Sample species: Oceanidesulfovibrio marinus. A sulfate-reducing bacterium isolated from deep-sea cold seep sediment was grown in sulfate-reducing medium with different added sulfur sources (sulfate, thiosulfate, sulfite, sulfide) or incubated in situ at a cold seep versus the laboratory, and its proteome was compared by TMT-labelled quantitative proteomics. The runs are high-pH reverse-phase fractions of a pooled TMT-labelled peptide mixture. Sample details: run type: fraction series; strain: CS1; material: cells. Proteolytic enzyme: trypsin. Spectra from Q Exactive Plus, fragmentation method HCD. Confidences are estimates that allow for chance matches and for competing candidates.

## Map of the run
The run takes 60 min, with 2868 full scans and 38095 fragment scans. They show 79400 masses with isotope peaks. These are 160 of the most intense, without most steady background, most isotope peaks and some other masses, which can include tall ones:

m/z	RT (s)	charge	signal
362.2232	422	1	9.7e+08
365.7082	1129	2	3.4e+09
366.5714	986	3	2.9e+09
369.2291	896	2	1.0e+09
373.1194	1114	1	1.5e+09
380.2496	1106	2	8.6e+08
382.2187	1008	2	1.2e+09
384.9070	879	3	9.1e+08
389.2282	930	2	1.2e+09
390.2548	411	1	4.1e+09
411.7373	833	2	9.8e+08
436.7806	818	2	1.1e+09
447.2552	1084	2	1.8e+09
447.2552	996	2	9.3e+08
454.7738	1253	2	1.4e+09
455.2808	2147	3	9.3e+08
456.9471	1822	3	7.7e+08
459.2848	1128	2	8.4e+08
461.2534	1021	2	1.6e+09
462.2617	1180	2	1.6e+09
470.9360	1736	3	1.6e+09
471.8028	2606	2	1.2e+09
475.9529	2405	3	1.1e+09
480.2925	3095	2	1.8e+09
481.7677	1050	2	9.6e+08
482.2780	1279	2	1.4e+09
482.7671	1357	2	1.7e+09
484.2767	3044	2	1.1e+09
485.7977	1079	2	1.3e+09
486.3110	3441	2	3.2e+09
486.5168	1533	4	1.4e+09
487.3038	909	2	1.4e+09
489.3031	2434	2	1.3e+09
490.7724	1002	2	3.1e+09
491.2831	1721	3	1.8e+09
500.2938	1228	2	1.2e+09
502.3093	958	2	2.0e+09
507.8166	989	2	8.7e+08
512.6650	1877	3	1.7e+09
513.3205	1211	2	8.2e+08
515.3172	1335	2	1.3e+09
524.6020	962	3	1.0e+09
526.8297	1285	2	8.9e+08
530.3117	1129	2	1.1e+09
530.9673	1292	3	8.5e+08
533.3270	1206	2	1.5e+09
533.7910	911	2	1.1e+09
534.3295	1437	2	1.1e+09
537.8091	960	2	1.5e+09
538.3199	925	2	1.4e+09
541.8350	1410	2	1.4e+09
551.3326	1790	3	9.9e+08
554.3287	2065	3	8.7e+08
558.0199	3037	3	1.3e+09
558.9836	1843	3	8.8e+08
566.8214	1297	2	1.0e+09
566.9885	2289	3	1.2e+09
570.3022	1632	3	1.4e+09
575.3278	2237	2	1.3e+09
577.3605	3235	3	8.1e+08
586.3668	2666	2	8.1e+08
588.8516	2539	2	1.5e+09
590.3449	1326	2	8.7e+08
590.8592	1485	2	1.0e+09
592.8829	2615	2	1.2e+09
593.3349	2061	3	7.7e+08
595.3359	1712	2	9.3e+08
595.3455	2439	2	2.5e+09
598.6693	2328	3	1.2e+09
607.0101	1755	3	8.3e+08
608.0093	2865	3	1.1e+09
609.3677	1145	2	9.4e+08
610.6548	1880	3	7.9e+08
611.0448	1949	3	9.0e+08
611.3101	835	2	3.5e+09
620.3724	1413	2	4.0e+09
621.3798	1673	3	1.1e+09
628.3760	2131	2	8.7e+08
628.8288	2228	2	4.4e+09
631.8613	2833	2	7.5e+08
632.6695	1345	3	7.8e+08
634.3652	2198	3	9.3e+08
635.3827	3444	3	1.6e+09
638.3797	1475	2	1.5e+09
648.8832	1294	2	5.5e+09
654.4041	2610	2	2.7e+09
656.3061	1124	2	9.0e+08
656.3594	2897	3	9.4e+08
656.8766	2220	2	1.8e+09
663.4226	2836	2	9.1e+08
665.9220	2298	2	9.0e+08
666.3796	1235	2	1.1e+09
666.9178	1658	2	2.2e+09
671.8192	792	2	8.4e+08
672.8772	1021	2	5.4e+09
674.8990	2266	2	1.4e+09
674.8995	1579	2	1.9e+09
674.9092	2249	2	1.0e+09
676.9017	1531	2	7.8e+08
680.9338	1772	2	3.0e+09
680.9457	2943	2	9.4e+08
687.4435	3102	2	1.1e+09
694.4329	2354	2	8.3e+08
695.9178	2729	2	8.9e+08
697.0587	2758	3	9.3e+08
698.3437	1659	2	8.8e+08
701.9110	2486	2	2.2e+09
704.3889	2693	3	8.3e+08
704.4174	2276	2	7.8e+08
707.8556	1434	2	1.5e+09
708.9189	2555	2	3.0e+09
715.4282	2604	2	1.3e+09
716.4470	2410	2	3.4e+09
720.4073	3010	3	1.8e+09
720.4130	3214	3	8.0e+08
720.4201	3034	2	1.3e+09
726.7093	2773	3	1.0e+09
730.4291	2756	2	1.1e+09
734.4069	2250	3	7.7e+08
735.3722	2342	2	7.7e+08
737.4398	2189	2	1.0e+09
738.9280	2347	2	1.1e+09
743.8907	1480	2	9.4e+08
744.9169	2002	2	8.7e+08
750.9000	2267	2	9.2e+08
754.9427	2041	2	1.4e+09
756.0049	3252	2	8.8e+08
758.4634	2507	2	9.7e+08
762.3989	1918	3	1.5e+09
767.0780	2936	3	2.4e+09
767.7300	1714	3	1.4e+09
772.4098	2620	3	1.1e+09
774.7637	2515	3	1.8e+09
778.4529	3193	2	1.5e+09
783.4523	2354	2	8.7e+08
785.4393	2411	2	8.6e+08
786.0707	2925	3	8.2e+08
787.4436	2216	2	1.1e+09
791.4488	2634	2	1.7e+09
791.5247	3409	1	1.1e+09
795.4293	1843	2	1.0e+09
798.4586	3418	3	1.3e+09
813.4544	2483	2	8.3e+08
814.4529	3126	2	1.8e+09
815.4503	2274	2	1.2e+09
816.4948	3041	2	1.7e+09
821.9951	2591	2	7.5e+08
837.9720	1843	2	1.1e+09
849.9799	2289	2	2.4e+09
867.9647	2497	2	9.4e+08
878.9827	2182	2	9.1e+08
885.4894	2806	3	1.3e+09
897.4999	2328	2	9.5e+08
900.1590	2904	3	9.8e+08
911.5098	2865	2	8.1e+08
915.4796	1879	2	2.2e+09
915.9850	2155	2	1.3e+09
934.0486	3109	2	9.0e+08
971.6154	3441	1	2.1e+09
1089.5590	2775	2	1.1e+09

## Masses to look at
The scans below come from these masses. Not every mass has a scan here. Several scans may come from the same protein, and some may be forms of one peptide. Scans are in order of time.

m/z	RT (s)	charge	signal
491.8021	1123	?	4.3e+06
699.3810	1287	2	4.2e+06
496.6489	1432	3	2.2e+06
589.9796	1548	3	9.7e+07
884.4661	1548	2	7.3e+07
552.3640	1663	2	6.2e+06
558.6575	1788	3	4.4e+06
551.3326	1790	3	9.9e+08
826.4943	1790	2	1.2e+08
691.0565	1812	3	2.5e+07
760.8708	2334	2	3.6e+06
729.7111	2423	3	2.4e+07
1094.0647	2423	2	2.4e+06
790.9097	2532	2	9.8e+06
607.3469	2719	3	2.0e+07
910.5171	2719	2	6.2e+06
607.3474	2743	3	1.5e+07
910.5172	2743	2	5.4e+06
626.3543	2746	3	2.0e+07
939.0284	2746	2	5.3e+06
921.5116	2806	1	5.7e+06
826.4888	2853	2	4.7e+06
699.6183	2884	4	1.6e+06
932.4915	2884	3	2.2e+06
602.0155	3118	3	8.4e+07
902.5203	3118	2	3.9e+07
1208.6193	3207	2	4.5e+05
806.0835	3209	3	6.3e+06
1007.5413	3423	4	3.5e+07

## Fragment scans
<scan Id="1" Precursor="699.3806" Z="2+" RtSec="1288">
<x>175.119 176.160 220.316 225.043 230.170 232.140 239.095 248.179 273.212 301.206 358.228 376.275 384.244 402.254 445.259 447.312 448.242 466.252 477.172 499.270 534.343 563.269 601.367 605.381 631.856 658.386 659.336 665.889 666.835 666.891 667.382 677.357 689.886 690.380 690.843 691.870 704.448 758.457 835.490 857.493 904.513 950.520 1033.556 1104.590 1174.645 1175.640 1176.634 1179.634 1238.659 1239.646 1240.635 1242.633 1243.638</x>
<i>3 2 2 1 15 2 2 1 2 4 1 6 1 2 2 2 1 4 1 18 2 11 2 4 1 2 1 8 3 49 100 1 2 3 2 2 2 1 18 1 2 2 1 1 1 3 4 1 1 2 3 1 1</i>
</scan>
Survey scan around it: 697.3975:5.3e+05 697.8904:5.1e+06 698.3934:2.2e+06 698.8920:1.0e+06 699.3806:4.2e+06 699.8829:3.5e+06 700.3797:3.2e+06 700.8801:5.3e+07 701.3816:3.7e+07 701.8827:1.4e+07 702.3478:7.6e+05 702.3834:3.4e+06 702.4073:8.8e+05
Labelled peaks: y1 = 376.275, y2 = 447.312, y3 = 534.343, y4 = 605.381, y5 = 704.448, y6 = 835.490, y7 = 950.520, b1 = 301.206, b2 = 448.242, b3 = 563.269, y8-CH4SO = 1033.556, b2-CH4SO = 384.244, b3-CH4SO = 499.270, a1 = 273.212, prec-CH4SO++ = 667.382, prec-H2O++ = 690.380, cleaved tag = 230.170
Possible peptides:
1. (+229.16)-AM(+15.99)N(+0.98)MVASAK(+229.16) (0.99)

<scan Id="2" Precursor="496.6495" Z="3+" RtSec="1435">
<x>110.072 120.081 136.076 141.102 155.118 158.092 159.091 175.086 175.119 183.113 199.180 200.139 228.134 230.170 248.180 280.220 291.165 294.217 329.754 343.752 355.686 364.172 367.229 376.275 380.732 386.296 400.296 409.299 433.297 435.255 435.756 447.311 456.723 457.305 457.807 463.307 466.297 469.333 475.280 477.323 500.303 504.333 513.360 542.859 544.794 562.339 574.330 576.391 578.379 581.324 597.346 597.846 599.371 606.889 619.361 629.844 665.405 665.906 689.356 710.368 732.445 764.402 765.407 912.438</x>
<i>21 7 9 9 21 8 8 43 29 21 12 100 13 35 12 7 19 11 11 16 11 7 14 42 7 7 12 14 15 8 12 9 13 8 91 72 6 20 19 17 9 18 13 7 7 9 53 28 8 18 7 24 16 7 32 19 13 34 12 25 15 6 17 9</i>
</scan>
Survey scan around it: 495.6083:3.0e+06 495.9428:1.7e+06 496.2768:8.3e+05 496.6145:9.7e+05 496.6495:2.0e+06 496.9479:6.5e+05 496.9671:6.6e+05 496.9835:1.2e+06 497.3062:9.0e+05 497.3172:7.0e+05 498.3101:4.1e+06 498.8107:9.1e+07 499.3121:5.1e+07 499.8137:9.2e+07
Labelled peaks: y1 = 175.119, y6 = 574.330, y7 = 689.356, b1++ = 294.217, b2++ = 343.752, b3++ = 400.296, b4++ = 457.807, b6++ = 542.859, b7++ = 578.379, b8++ = 606.889, y1-NH3 = 158.092, cleaved tag = 230.170
Possible peptides:
1. (+229.16)-K(+229.16)VIN(+0.98)GLAGTR (0.99)

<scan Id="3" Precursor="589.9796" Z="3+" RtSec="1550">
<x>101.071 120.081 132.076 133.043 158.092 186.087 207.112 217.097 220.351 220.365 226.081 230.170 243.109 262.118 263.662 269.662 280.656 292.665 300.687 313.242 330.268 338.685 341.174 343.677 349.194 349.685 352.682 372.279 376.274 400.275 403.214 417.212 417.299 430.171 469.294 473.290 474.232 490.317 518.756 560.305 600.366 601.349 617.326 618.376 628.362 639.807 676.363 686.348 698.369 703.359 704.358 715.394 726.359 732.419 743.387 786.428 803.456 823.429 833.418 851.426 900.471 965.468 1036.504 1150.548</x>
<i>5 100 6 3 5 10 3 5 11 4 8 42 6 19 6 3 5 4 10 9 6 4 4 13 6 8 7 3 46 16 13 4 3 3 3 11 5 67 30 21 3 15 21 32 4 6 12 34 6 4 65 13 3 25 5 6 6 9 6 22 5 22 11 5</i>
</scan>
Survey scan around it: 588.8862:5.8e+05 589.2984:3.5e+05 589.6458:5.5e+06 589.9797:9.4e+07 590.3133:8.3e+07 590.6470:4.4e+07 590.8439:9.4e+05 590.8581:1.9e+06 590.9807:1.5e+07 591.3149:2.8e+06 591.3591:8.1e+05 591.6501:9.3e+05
Labelled peaks: y1 = 376.274, y2 = 490.317, y3 = 618.376, y4 = 732.419, y5 = 803.456, b2 = 400.275, b3 = 560.305, b4 = 617.326, b5 = 704.358, b6 = 851.426, b7 = 965.468, b8 = 1036.504, b9 = 1150.548, y2-NH3 = 473.290, y3-H2O = 600.366, y3-NH3 = 601.349, y4-NH3 = 715.394, y5-NH3 = 786.428, y6-NH3 = 900.471, b5-H2O = 686.348, b6-H2O = 833.418, a2 = 372.279, a5 = 676.363, a6 = 823.429, NA-CO internal = 158.092, NA internal = 186.087, NQ internal = 243.109, FN internal = 262.118, immonium Q = 101.071, immonium F = 120.081, immonium C(cam) = 133.043, cleaved tag = 230.170
Possible peptides:
1. (+229.16)-GLC(+57.02)GSFNANQNK(+229.16) (0.99)

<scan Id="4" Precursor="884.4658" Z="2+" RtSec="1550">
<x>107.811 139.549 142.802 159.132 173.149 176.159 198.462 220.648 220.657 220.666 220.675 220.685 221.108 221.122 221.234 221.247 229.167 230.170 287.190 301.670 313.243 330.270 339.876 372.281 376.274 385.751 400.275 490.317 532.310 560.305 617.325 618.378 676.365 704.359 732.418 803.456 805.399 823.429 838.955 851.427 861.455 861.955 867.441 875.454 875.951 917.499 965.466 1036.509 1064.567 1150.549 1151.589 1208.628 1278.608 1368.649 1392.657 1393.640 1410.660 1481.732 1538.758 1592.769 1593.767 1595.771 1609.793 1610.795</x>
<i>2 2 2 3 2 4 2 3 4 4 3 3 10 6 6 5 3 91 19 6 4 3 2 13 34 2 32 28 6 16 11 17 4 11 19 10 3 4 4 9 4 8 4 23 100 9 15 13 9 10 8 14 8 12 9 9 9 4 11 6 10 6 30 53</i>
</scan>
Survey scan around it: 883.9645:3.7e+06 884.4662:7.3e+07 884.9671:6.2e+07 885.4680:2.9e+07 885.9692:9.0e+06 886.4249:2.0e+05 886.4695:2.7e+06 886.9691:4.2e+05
The same neutral mass as scan 3, in a different charge state and at about the same time. Recurring here: scan 3's b7, b8, b9, y1, y2, y3, y4 and y5.
Labelled peaks: y1 = 376.274, y2 = 490.317, y3 = 618.378, y4 = 732.418, y5 = 803.456, y6 = 917.499, y7 = 1064.567, y8 = 1151.589, y9 = 1208.628, y10 = 1368.649, y11 = 1481.732, b1 = 287.190, b2 = 400.275, b3 = 560.305, b4 = 617.325, b5 = 704.359, b6 = 851.427, b7 = 965.466, b8 = 1036.509, b9 = 1150.549, b10 = 1278.608, b11 = 1392.657, a2 = 372.281, a3 = 532.310, a5 = 676.365, a6 = 823.429, prec-H2O++ = 875.454, prec-NH3++ = 875.951, cleaved tag = 230.170
Possible peptides:
1. (+229.16)-GLC(+57.02)GSFNANQNK(+229.16) (0.99)

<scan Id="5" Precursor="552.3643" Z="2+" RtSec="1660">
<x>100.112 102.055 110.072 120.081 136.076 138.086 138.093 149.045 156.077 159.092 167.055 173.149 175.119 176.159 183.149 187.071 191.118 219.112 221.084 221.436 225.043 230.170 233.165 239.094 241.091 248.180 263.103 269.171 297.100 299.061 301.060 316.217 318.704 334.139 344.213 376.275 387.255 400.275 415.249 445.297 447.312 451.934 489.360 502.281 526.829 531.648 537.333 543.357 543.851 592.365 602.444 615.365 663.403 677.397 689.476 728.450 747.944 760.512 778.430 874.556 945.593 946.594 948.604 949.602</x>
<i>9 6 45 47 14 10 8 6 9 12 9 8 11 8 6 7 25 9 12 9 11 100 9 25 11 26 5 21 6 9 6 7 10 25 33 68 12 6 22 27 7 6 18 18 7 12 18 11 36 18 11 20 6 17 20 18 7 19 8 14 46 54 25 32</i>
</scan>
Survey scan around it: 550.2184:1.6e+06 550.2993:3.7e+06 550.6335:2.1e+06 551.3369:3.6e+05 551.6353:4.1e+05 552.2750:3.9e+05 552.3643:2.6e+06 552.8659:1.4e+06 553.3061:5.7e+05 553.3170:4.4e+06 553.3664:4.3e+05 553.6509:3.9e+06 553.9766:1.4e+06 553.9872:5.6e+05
Labelled peaks: y1 = 376.275, y2 = 489.360, y3 = 602.444, y4 = 689.476, y5 = 760.512, b2 = 344.213, b3 = 415.249, b4 = 502.281, b5 = 615.365, b6 = 728.450, a2 = 316.217, a3 = 387.255, prec-H2O++ = 543.357, prec-NH3++ = 543.851, cleaved tag = 230.170
Possible peptides:
1. (+229.16)-GGASIIK(+229.16) (0.95)

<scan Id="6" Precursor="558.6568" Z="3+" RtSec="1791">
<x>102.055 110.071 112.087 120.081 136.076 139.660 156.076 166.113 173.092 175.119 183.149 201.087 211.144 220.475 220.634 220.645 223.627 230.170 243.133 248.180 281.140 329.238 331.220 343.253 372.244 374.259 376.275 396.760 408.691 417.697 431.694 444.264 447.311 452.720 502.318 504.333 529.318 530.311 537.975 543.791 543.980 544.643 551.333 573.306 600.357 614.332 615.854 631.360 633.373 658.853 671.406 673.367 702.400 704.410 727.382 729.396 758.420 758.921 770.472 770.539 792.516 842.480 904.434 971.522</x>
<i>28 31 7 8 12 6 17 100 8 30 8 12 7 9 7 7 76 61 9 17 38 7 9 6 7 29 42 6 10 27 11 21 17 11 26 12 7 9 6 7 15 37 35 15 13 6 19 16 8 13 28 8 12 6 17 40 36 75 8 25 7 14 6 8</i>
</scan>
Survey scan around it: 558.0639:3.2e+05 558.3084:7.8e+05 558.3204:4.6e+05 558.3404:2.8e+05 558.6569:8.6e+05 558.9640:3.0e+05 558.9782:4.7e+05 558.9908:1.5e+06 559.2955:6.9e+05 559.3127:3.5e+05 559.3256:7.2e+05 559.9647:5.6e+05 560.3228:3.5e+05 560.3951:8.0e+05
Labelled peaks: none
Possible peptides: no confident match

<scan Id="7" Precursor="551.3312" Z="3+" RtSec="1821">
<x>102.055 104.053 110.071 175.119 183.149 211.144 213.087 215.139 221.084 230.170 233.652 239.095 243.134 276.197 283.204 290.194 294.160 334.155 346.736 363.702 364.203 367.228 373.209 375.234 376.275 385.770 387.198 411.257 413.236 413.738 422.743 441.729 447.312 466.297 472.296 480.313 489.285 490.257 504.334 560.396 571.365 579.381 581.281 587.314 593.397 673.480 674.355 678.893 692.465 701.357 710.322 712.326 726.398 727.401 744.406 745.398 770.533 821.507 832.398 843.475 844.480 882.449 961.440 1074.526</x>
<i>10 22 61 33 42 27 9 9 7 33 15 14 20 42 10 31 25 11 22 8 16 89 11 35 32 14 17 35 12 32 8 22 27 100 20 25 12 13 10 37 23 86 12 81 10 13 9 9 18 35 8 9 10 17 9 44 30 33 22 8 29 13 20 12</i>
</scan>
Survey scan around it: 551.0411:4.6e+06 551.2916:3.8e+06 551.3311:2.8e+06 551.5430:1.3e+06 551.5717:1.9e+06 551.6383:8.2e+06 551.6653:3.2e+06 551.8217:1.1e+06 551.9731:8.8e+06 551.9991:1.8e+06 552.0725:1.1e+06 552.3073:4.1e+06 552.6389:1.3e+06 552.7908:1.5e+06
Labelled peaks: y1 = 376.275, y2 = 447.312, y3 = 560.396, y4 = 673.480, y5 = 770.533, y5++ = 385.770, b4 = 674.355, b5 = 745.398, b6 = 882.449, b6++ = 441.729, b7++ = 490.257, immonium E = 102.055, immonium H = 110.071, cleaved tag = 230.170
Possible peptides:
1. (+229.16)-VDETAHPLLAK(+229.16) (0.99)
Probable co-eluting peptide: (+229.16)-HVIIEMNPDTVR, 3+, precursor 551.64. Ions: y1 = 175.119, y3 = 375.234, b2 = 466.297, b3 = 579.381, y5 = 587.314, b4 = 692.465, y6 = 701.357, b5 = 821.507, y7 = 832.398, y8 = 961.440, y9 = 1074.526

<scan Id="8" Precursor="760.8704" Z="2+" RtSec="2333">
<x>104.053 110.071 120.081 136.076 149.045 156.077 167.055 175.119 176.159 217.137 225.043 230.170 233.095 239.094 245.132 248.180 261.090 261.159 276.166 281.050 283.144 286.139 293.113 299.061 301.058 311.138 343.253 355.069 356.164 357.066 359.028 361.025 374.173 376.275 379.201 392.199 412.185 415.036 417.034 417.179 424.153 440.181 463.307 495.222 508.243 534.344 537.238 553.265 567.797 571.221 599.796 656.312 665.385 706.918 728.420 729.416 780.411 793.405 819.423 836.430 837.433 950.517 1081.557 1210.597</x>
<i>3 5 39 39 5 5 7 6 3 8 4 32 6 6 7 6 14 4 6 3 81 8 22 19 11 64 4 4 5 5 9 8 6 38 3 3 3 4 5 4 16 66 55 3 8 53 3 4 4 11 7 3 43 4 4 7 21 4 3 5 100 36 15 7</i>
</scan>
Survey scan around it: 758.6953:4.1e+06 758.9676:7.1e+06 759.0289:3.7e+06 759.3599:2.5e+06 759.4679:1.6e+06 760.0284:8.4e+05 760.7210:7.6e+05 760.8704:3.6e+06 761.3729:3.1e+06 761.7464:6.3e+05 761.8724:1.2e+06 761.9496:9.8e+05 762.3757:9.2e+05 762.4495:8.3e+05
Labelled peaks: y1 = 376.275, y2 = 463.307, y3 = 534.344, y4 = 665.385, y5 = 780.411, y6 = 837.433, y7 = 950.517, y8 = 1081.557, y9 = 1210.597, b2 = 311.138, b3 = 440.181, b4 = 571.221, y6-H2O = 819.423, a2 = 283.144, a3 = 412.185, ML-CO internal = 217.137, EM-CO internal = 233.095, ML internal = 245.132, EM internal = 261.090, LGD internal = 286.139, YE internal = 293.113, EML-H2O internal = 356.164, EML internal = 374.173, MLGD internal = 417.179, YEM internal = 424.153, YEML internal = 537.238, immonium M = 104.053, immonium F = 120.081, immonium Y = 136.076, cleaved tag = 230.170
Possible peptides:
1. FYEMLGDMASK(+229.16) (0.99)

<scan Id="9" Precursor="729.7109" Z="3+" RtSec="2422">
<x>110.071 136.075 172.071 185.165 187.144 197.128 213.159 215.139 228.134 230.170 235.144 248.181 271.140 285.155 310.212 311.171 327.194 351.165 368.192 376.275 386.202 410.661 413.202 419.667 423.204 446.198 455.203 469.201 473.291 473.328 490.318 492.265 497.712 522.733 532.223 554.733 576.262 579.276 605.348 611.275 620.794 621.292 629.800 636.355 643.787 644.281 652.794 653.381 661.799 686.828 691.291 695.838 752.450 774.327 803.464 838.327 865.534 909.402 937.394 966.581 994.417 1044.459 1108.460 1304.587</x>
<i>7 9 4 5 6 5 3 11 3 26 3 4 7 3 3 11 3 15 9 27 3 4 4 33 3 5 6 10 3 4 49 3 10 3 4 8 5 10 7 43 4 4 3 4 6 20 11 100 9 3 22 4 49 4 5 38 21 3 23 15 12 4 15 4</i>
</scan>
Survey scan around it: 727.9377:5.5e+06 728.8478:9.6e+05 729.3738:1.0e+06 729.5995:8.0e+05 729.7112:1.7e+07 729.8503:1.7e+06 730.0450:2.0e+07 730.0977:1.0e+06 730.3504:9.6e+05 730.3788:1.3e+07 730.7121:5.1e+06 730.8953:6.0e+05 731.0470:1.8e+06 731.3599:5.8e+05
Labelled peaks: y1 = 376.275, y2 = 490.318, y3 = 653.381, y3++ = 327.194, y4 = 752.450, y5 = 865.534, y6 = 966.581, b3 = 576.262, b4 = 691.291, b5 = 838.327, b6 = 937.394, b7 = 994.417, b8 = 1108.460, y2-NH3 = 473.291, y3-NH3 = 636.355, b5-CH4SO = 774.327, b8-CH4SO = 1044.459, b10-H2O = 1304.587, a6 = 909.402, GN internal = 172.071, LV-CO internal = 185.165, LT-CO internal = 187.144, LT-H2O internal = 197.128, LV internal = 213.159, LT internal = 215.139, NL internal = 228.134, VGN internal = 271.140, GNL internal = 285.155, GNLT internal = 386.202, immonium Y = 136.075, cleaved tag = 230.170
Possible peptides:
1. (+229.16)-AC(+57.02)DDM(+15.99)VGNLTLVYNK(+229.16) (0.99)

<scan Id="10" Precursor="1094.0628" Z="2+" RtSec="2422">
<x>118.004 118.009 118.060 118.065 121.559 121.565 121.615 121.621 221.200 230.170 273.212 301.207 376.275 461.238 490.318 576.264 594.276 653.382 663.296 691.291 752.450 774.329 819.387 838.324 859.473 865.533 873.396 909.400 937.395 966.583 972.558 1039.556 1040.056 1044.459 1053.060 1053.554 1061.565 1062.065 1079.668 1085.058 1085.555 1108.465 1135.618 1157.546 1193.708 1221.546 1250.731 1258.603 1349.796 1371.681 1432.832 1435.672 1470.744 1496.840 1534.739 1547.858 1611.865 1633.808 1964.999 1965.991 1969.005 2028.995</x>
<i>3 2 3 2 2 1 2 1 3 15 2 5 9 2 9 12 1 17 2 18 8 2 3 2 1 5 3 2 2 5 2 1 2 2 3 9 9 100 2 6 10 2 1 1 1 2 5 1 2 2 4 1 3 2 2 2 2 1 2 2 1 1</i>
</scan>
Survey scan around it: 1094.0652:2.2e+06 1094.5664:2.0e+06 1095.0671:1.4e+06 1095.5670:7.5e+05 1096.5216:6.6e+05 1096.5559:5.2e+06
Same neutral mass as scan 9, at another charge and at about the same time. Shared peaks include scan 9's b6, b8, y1, y2, y3, y4, y5 and y6.
Labelled peaks: y1 = 376.275, y2 = 490.318, y3 = 653.382, y4 = 752.450, y5 = 865.533, y6 = 966.583, y7 = 1079.668, y8 = 1193.708, y9 = 1250.731, y10 = 1349.796, y11 = 1496.840, y12 = 1611.865, b1 = 301.207, b2 = 461.238, b3 = 576.264, b4 = 691.291, b5 = 838.324, b6 = 937.395, b8 = 1108.465, b9 = 1221.546, b11 = 1435.672, b12 = 1534.739, y11-CH4SO = 1432.832, y12-CH4SO = 1547.858, b5-CH4SO = 774.329, b6-CH4SO = 873.396, b8-CH4SO = 1044.459, b9-CH4SO = 1157.546, b11-CH4SO = 1371.681, b12-CH4SO = 1470.744, b13-CH4SO = 1633.808, a1 = 273.212, a4 = 663.296, a6 = 909.400, prec-CH4SO++ = 1062.065, prec-H2O++ = 1085.058, prec-NH3++ = 1085.555, cleaved tag = 230.170
Possible peptides:
1. (+229.16)-AC(+57.02)DDM(+15.99)VGNLTLVYNK(+229.16) (0.99)

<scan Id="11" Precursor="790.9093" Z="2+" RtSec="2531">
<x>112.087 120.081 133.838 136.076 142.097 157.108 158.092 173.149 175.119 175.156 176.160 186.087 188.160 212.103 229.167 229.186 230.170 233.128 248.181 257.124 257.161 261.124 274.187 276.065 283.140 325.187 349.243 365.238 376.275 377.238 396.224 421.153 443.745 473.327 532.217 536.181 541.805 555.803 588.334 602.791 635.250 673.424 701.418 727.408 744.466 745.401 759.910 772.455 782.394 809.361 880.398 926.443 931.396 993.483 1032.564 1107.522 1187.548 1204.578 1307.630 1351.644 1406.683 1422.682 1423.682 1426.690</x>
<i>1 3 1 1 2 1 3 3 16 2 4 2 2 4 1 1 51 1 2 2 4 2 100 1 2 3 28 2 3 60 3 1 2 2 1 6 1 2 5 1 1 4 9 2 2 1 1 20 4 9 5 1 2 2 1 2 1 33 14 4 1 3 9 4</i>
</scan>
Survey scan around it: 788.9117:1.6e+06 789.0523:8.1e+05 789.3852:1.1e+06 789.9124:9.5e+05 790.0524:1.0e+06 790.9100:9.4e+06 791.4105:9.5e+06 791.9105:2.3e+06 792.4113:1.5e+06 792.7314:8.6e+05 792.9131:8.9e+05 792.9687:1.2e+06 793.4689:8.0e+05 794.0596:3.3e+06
Labelled peaks: y1 = 175.119, y2 = 274.187, y6 = 809.361, y7 = 880.398, y8 = 993.483, y9 = 1107.522, y10 = 1204.578, y10++ = 602.791, b1 = 377.238, b3 = 588.334, b4 = 701.418, b5 = 772.455, b7 = 1032.564, b9 = 1307.630, y1-H2O = 157.108, y1-NH3 = 158.092, y2-NH3 = 257.161, y4-NH3 = 532.217, y10-NH3 = 1187.548, a1 = 349.243, a4 = 673.424, prec-NH3++ = 782.394, PN internal = 212.103, PY-CO internal = 233.128, PY internal = 261.124, C(+57.02)D internal = 276.065, PNL internal = 325.187, PNLA internal = 396.224, PYC(+57.02) internal = 421.153, PYC(+57.02)D internal = 536.181, PYC(+57.02)DV internal = 635.250, immonium R-NH3 = 112.087, immonium F = 120.081, immonium Y = 136.076, cleaved tag = 230.170
Possible peptides:
1. (+229.16)-FPNLAPYC(+57.02)DVR (0.99)

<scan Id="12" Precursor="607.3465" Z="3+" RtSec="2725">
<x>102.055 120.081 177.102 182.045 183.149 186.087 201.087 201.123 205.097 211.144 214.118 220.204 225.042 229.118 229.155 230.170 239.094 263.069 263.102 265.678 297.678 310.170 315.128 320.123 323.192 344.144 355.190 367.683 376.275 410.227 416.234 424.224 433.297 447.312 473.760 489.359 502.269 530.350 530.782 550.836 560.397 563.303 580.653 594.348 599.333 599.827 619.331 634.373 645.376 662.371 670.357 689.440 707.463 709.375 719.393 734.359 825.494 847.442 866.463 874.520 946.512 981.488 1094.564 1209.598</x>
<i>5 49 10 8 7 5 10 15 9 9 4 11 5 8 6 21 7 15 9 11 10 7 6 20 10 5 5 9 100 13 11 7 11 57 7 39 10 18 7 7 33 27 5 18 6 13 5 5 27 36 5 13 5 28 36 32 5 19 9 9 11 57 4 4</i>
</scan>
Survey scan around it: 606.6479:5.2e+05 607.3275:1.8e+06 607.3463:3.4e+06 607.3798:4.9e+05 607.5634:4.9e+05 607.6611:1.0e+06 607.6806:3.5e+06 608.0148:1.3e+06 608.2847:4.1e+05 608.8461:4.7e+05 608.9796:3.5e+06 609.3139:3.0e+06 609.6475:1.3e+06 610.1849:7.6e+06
Labelled peaks: y1 = 376.275, y2 = 489.359, y3 = 560.397, y4 = 689.440, y7 = 874.520, b3 = 619.331, b4 = 734.359, b5 = 847.442, b6 = 946.512, b4-CH4SO = 670.357, GGA internal = 186.087, VGG internal = 214.118, GGAE internal = 315.128, immonium E = 102.055, cleaved tag = 230.170
Possible peptides:
1. (+229.16)-ELM(+15.99)DIVGGAEALK(+229.16) (0.99)

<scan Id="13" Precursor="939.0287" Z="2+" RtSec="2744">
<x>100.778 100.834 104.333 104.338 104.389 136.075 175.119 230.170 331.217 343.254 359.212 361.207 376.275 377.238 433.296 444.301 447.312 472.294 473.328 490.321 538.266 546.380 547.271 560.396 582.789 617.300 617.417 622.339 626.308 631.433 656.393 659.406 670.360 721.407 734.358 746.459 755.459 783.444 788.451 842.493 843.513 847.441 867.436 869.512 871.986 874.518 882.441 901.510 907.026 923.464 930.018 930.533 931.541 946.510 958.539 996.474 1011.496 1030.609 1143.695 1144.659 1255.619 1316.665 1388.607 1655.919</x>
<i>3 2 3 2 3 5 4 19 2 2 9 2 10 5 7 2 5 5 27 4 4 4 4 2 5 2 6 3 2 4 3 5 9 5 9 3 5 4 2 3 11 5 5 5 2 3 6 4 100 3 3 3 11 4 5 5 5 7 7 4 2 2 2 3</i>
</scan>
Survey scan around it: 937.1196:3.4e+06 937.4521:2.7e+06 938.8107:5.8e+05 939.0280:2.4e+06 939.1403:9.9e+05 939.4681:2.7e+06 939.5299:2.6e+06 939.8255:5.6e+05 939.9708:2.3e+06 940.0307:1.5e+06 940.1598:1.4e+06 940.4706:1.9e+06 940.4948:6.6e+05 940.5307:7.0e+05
Compared with scan 12, the neutral mass is about 57.03 Da heavier. The peaks in common include that scan's b4, b5 and b6. Shifted by that mass: scan 12's y1 to 433.296 (y2 here), y2 to 546.380 (y3 here), y3 to 617.417 (y4 here), y4 to 746.459 (y5 here), y7 to 931.541 (y8 here).
Labelled peaks: y2 = 433.296, y3 = 546.380, y4 = 617.417, y5 = 746.459, y7 = 874.518, y8 = 931.541, y9 = 1030.609, y10 = 1143.695, b1 = 359.212, b2 = 472.294, b4 = 734.358, b5 = 847.441, b6 = 946.510, b13++ = 901.510, b4-CH4SO = 670.360, b5-CH4SO = 783.444, a1 = 331.217, a2 = 444.301, prec-CH4SO++ = 907.026, prec-H2O++ = 930.018, cleaved tag = 230.170
Possible peptides:
1. (+229.16)-ELM(+15.99)DIVGGAEALK(+229.16)G (0.99)
Probable co-eluting peptide: (+229.16)-GATYVSDSTASAYGISVDPDALAK(+229.16), 3+, precursor 939.83. Ions: y1 = 376.275, y2 = 447.312, y3 = 560.396, b4 = 622.339, y4 = 631.433, b5 = 721.407, y6 = 843.513, b7 = 923.464, y7 = 958.539

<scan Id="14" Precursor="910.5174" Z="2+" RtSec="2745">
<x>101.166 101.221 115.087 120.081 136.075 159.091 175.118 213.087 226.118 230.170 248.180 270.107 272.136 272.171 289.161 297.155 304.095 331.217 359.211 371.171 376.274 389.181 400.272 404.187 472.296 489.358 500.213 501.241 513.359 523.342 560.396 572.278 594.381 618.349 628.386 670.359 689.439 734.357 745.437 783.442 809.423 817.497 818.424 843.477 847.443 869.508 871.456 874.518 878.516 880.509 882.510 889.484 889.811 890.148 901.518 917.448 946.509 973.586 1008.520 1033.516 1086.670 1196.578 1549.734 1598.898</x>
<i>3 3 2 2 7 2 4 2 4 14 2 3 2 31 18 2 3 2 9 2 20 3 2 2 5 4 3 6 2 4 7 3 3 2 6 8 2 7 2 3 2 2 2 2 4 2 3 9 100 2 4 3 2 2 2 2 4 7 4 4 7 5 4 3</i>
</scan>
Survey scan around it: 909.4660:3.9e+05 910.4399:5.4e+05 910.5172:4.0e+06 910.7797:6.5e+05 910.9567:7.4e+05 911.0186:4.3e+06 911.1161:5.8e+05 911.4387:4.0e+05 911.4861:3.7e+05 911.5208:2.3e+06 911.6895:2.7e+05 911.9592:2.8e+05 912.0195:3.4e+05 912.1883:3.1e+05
Same neutral mass as scan 12, at another charge and at about the same time. Shared peaks include that scan's b4, b5, b6, y1, y2, y3, y4 and y7.
Labelled peaks: y1 = 376.274, y2 = 489.358, y3 = 560.396, y4 = 689.439, y6 = 817.497, y7 = 874.518, y8 = 973.586, y9 = 1086.670, b1 = 359.211, b2 = 472.296, b4 = 734.357, b5 = 847.443, b6 = 946.509, b4-CH4SO = 670.359, b5-CH4SO = 783.442, b6-CH4SO = 882.510, a1 = 331.217, prec-CH4SO++ = 878.516, cleaved tag = 230.170
Possible peptides:
1. (+229.16)-ELM(+15.99)DIVGGAEALK(+229.16) (0.99)

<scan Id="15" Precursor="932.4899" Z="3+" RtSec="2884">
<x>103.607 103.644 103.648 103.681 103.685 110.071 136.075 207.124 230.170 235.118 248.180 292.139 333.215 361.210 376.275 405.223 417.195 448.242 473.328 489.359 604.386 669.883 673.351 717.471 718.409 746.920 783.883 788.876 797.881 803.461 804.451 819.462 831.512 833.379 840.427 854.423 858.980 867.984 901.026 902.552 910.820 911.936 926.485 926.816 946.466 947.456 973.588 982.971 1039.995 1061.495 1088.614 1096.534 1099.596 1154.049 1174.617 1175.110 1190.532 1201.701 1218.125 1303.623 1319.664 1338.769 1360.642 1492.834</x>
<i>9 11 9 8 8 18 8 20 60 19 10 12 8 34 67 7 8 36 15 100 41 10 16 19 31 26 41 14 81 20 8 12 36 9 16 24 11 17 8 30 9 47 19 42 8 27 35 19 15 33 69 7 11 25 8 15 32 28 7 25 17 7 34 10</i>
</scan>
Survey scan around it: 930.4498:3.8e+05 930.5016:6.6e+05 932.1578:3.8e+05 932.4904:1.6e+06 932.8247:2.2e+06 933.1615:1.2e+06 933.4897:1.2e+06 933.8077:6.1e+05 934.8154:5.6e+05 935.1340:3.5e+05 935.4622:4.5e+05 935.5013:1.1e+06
Labelled peaks: y1 = 376.275, y2 = 489.359, y3 = 604.386, y4 = 717.471, y5 = 831.512, y6 = 902.552, y7 = 973.588, y8 = 1088.614, y9 = 1201.701, y10++ = 669.883, y11++ = 718.409, y12 = 1492.834, y12++ = 746.920, y13++ = 803.461, y14++ = 867.984, y19++ = 1174.617, y20++ = 1218.125, b1 = 361.210, b2 = 448.242, b4 = 673.351, b5 = 833.379, b6 = 946.466, b7 = 1061.495, b8 = 1190.532, b9 = 1303.623, b10 = 1360.642, b12++ = 797.881, b13++ = 854.423, b14++ = 911.936, b15++ = 947.456, b16++ = 982.971, b17++ = 1039.995, b18++ = 1096.534, b19++ = 1154.049, y14-H2O++ = 858.980, b12-H2O++ = 788.876, a1 = 333.215, prec-H2O+++ = 926.485, prec-NH3+++ = 926.816, PH-CO internal = 207.124, PH internal = 235.118, GPH internal = 292.139, LGPH internal = 405.223, immonium H = 110.071, cleaved tag = 230.170, y19++ 13C = 1175.110
Possible peptides:
1. (+229.16)-MSPQC(+57.02)LDELGPHIDAANIDLK(+229.16) (0.99)

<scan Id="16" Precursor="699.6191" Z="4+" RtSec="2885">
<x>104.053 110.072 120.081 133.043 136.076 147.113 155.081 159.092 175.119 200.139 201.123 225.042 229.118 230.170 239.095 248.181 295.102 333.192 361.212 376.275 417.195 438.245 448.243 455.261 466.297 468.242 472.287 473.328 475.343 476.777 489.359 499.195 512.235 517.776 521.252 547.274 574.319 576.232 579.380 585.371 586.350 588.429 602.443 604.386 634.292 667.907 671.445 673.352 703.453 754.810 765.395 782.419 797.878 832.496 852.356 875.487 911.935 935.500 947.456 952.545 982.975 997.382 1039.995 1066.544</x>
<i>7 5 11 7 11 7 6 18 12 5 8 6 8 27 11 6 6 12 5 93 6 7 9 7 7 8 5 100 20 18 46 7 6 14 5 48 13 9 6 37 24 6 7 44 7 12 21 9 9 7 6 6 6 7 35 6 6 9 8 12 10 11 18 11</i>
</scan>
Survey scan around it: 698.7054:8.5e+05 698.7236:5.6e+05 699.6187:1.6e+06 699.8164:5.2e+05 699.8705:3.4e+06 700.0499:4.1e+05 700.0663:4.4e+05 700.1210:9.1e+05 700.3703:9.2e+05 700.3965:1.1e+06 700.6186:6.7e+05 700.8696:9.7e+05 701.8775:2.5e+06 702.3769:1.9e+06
Same neutral mass as scan 15, in a different charge state and at about the same time. The peaks in common include scan 15's b12++, b14++, b15++, b16++, b17++, y1, y2 and y3.
Labelled peaks: y1 = 376.275, y2 = 489.359, y3 = 604.386, b1 = 361.212, b2 = 448.243, b4 = 673.352, b12++ = 797.878, b14++ = 911.935, b15++ = 947.456, b16++ = 982.975, b17++ = 1039.995, immonium M = 104.053, immonium H = 110.072, immonium C(cam) = 133.043, cleaved tag = 230.170
Possible peptides:
1. (+229.16)-MSPQC(+57.02)LDELGPHIDAANIDLK(+229.16) (0.99)

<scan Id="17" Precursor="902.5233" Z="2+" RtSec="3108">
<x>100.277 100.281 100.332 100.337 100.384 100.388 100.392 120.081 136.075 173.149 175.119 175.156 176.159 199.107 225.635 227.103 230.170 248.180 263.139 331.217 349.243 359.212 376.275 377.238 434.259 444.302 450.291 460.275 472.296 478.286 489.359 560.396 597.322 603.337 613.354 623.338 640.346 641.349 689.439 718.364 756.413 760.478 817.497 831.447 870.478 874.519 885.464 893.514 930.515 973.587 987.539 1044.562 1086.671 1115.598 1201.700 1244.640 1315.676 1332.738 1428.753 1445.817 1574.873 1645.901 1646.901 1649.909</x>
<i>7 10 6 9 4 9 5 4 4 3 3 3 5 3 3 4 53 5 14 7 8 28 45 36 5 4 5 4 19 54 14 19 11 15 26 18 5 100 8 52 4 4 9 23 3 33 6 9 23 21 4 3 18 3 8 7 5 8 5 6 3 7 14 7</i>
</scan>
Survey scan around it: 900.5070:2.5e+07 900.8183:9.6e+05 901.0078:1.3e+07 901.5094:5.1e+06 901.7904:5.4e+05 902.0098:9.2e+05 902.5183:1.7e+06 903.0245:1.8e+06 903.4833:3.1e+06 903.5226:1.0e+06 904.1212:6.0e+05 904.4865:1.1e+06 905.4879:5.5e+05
Relative to scan 12, this peptide measures about 15.99 Da lighter. Shared peaks include that scan's y1, y2, y3, y4 and y7. Shifted by that mass: scan 12's b3 to 603.337, b4 to 718.364, b5 to 831.447, b6 to 930.515.
Labelled peaks: y1 = 376.275, y2 = 489.359, y3 = 560.396, y4 = 689.439, y5 = 760.478, y6 = 817.497, y7 = 874.519, y8 = 973.587, y9 = 1086.671, y10 = 1201.700, y11 = 1332.738, y12 = 1445.817, b1 = 359.212, b2 = 472.296, b3 = 603.337, b4 = 718.364, b5 = 831.447, b6 = 930.515, b7 = 987.539, b8 = 1044.562, b9 = 1115.598, b10 = 1244.640, b11 = 1315.676, b12 = 1428.753, a1 = 331.217, a2 = 444.302, prec-H2O++ = 893.514, cleaved tag = 230.170
Possible peptides:
1. (+229.16)-ELMDIVGGAEALK(+229.16) (0.99)

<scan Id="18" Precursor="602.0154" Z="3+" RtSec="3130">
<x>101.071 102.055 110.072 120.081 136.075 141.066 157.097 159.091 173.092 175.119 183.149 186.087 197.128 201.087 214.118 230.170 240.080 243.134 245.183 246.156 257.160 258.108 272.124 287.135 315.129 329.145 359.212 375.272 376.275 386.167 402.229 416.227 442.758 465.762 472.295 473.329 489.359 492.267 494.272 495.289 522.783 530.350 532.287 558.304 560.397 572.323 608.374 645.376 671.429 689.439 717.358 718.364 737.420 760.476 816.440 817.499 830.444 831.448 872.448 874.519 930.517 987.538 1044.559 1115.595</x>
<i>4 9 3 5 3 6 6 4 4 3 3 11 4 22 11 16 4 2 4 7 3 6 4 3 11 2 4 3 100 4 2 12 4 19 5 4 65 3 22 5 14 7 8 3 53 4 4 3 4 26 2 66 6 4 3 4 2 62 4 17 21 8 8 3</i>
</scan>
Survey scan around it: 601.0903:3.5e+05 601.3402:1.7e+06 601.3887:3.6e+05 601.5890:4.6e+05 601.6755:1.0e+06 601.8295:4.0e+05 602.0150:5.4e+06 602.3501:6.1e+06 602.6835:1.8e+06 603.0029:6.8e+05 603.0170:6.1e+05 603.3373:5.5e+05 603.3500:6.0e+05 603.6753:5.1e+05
Same neutral mass as scan 17, in a different charge state and at about the same time. Recurring here: scan 17's b9, y1, y2, y3, y4, y5, y6 and y7.
Labelled peaks: y1 = 376.275, y2 = 489.359, y2++ = 245.183, y3 = 560.397, y4 = 689.439, y5 = 760.476, y6 = 817.499, y7 = 874.519, b1 = 359.212, b2 = 472.295, b4 = 718.364, b5 = 831.448, b6 = 930.517, b7 = 987.538, b8 = 1044.559, b9 = 1115.595, y4-H2O = 671.429, VG internal = 157.097, AE-CO internal = 173.092, GGA internal = 186.087, AE internal = 201.087, VGG internal = 214.118, GAE internal = 258.108, AEA internal = 272.124, GGAE internal = 315.129, GAEA internal = 329.145, immonium E = 102.055, cleaved tag = 230.170
Possible peptides:
1. (+229.16)-ELMDIVGGAEALK(+229.16) (0.99)
Probable co-eluting peptide: (+229.16)-GPSTPFVLELPPYR, 3+, precursor 601.34. Ions: y1 = 175.119, y4 = 532.287, b4 = 572.323, y5 = 645.376, b6 = 816.440

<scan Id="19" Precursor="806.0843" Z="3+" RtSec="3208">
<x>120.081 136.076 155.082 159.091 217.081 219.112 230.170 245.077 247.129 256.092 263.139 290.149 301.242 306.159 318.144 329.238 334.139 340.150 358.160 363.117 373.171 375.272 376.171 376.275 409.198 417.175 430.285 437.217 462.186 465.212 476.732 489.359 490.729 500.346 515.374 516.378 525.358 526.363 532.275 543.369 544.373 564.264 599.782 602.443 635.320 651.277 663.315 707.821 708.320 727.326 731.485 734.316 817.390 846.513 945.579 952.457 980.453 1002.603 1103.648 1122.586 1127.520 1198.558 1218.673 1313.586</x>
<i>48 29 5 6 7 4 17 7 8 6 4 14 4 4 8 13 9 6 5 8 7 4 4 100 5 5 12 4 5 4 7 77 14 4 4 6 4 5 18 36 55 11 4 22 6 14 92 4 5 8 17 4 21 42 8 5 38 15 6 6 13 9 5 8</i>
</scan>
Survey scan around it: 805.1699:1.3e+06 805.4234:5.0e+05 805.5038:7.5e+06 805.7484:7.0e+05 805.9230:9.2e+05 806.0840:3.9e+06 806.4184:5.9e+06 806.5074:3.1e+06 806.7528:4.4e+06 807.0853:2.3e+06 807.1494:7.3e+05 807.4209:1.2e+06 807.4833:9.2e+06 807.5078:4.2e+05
Labelled peaks: y1 = 376.275, y2 = 489.359, y3 = 602.443, y4 = 731.485, y5 = 846.513, y6 = 945.579, y7 = 1002.603, y8 = 1103.648, y9 = 1218.673, b3 = 532.275, b4 = 663.315, b6 = 817.390, b7 = 980.453, b8 = 1127.520, b9 = 1198.558, b10 = 1313.586, a4 = 635.320, a7 = 952.457, PG internal = 155.082, DT internal = 217.081, FA internal = 219.112, DE internal = 245.077, PGY internal = 318.144, FAD internal = 334.139, DEL-H2O internal = 340.150, DEL internal = 358.160, C(+57.02)AM internal = 363.117, DTGV internal = 373.171, PGYF internal = 465.212, PGYFAD internal = 651.277, immonium F = 120.081, immonium Y = 136.076, cleaved tag = 230.170
Possible peptides:
1. (+229.16)-AC(+57.02)AMPGYFADTGVDELLK(+229.16) (0.99)

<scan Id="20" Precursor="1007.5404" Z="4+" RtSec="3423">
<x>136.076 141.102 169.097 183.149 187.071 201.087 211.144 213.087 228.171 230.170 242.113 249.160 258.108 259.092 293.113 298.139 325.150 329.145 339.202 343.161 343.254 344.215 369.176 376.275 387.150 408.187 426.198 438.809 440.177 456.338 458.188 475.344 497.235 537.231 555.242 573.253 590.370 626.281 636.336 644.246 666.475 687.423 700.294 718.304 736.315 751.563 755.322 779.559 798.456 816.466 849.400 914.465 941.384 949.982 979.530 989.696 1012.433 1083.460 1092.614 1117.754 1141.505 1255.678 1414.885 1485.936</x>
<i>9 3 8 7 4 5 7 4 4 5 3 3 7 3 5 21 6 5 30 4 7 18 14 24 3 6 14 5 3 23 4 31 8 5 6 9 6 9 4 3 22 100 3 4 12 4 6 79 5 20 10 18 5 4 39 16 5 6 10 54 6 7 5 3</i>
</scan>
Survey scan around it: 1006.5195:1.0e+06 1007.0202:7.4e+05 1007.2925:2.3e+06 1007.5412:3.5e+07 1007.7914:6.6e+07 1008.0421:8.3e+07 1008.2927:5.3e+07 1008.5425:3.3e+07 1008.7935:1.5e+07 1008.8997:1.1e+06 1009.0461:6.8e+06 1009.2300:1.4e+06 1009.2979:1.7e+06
Labelled peaks: y1 = 376.275, y2 = 475.344, y3 = 590.370, y4 = 687.423, y4++ = 344.215, y5 = 816.466, y6 = 979.530, y7 = 1092.614, y8 = 1255.678, y14++ = 914.465, y15++ = 949.982, b1 = 343.254, b2 = 456.338, b4 = 666.475, b5 = 779.559, b7 = 989.696, b8 = 1117.754, b11 = 1414.885, b12 = 1485.936, y5-H2O = 798.456, a5 = 751.563, PA-CO internal = 141.102, PA internal = 169.097, LP-CO internal = 183.149, EG internal = 187.071, AE internal = 201.087, LP internal = 211.144, PD internal = 213.087, PGS internal = 242.113, EAG internal = 258.108, EE internal = 259.092, EY internal = 293.113, PAE internal = 298.139, AEAG internal = 329.145, PIQ internal = 339.202, PGST internal = 343.161, PAEA internal = 369.176, GAEE internal = 387.150, QPAE internal = 426.198, PAEAGA internal = 497.235, PGSTTE internal = 573.253, PIQPAE internal = 636.336, immonium Y = 136.076, cleaved tag = 230.170
Possible peptides:
1. (+229.16)-ILPILPIQPAEAGAEEGEAAPGSTTEYIYEPDVK(+229.16) (0.99)

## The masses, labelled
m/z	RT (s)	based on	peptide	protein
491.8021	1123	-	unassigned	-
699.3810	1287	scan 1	(+229.16)-AM(+15.99)N(+0.98)MVASAK(+229.16)	atpG
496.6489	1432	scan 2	(+229.16)-K(+229.16)VIN(+0.98)GLAGTR	Amidohydrolase (A0ABX6NJ18)
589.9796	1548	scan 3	(+229.16)-GLC(+57.02)GSFNANQNK(+229.16)	atpG
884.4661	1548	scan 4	(+229.16)-GLC(+57.02)GSFNANQNK(+229.16)	atpG
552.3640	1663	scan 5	(+229.16)-GGASIIK(+229.16)	cheD
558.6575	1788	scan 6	unassigned	-
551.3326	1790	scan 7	(+229.16)-VDETAHPLLAK(+229.16)	atpG
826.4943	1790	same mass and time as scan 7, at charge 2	(+229.16)-VDETAHPLLAK(+229.16)	atpG
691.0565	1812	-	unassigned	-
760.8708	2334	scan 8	FYEMLGDMASK(+229.16)	atpG
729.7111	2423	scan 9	(+229.16)-AC(+57.02)DDM(+15.99)VGNLTLVYNK(+229.16)	atpG
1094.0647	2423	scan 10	(+229.16)-AC(+57.02)DDM(+15.99)VGNLTLVYNK(+229.16)	atpG
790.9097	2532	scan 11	(+229.16)-FPNLAPYC(+57.02)DVR	Amidohydrolase (A0ABX6NJ18)
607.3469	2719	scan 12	(+229.16)-ELM(+15.99)DIVGGAEALK(+229.16)	atpG
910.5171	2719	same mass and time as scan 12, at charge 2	(+229.16)-ELM(+15.99)DIVGGAEALK(+229.16)	atpG
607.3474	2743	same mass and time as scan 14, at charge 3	(+229.16)-ELM(+15.99)DIVGGAEALK(+229.16)	atpG
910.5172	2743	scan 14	(+229.16)-ELM(+15.99)DIVGGAEALK(+229.16)	atpG
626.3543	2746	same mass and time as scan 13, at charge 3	(+229.16)-ELM(+15.99)DIVGGAEALK(+229.16)G	atpG
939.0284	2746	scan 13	(+229.16)-ELM(+15.99)DIVGGAEALK(+229.16)G	atpG
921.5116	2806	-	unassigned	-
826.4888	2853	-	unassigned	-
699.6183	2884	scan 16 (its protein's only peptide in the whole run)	(+229.16)-MSPQC(+57.02)LDELGPHIDAANIDLK(+229.16)	amrS (rests on one peptide)
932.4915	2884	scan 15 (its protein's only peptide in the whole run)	(+229.16)-MSPQC(+57.02)LDELGPHIDAANIDLK(+229.16)	amrS (rests on one peptide)
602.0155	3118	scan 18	(+229.16)-ELMDIVGGAEALK(+229.16)	atpG
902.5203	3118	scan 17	(+229.16)-ELMDIVGGAEALK(+229.16)	atpG
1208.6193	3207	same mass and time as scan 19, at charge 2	(+229.16)-AC(+57.02)AMPGYFADTGVDELLK(+229.16)	cheD
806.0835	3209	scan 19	(+229.16)-AC(+57.02)AMPGYFADTGVDELLK(+229.16)	cheD
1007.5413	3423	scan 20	(+229.16)-ILPILPIQPAEAGAEEGEAAPGSTTEYIYEPDVK(+229.16)	atpG

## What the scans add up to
- Scans 1, 3, 4, 7, 8, 9, 10, 12, 13, 14, 17, 18 and 20: 8 peptides of ATP synthase gamma chain (atpG, A0A6P1ZK43). These scans cover residues 23-31, 49-70, 87-98, 186-219, 259-273 and 282-295 of its 295 residues.
- Scans 2 and 11: 2 peptides of Amidohydrolase (E8L03_17700, A0ABX6NJ18). These scans cover residues 199-208 and 295-305 of its 481 residues.
- Scans 5 and 19: 2 peptides of Probable chemoreceptor glutamine deamidase CheD (cheD, A0A6P1ZDF4). These scans cover residues 57-74 and 94-100 of its 160 residues.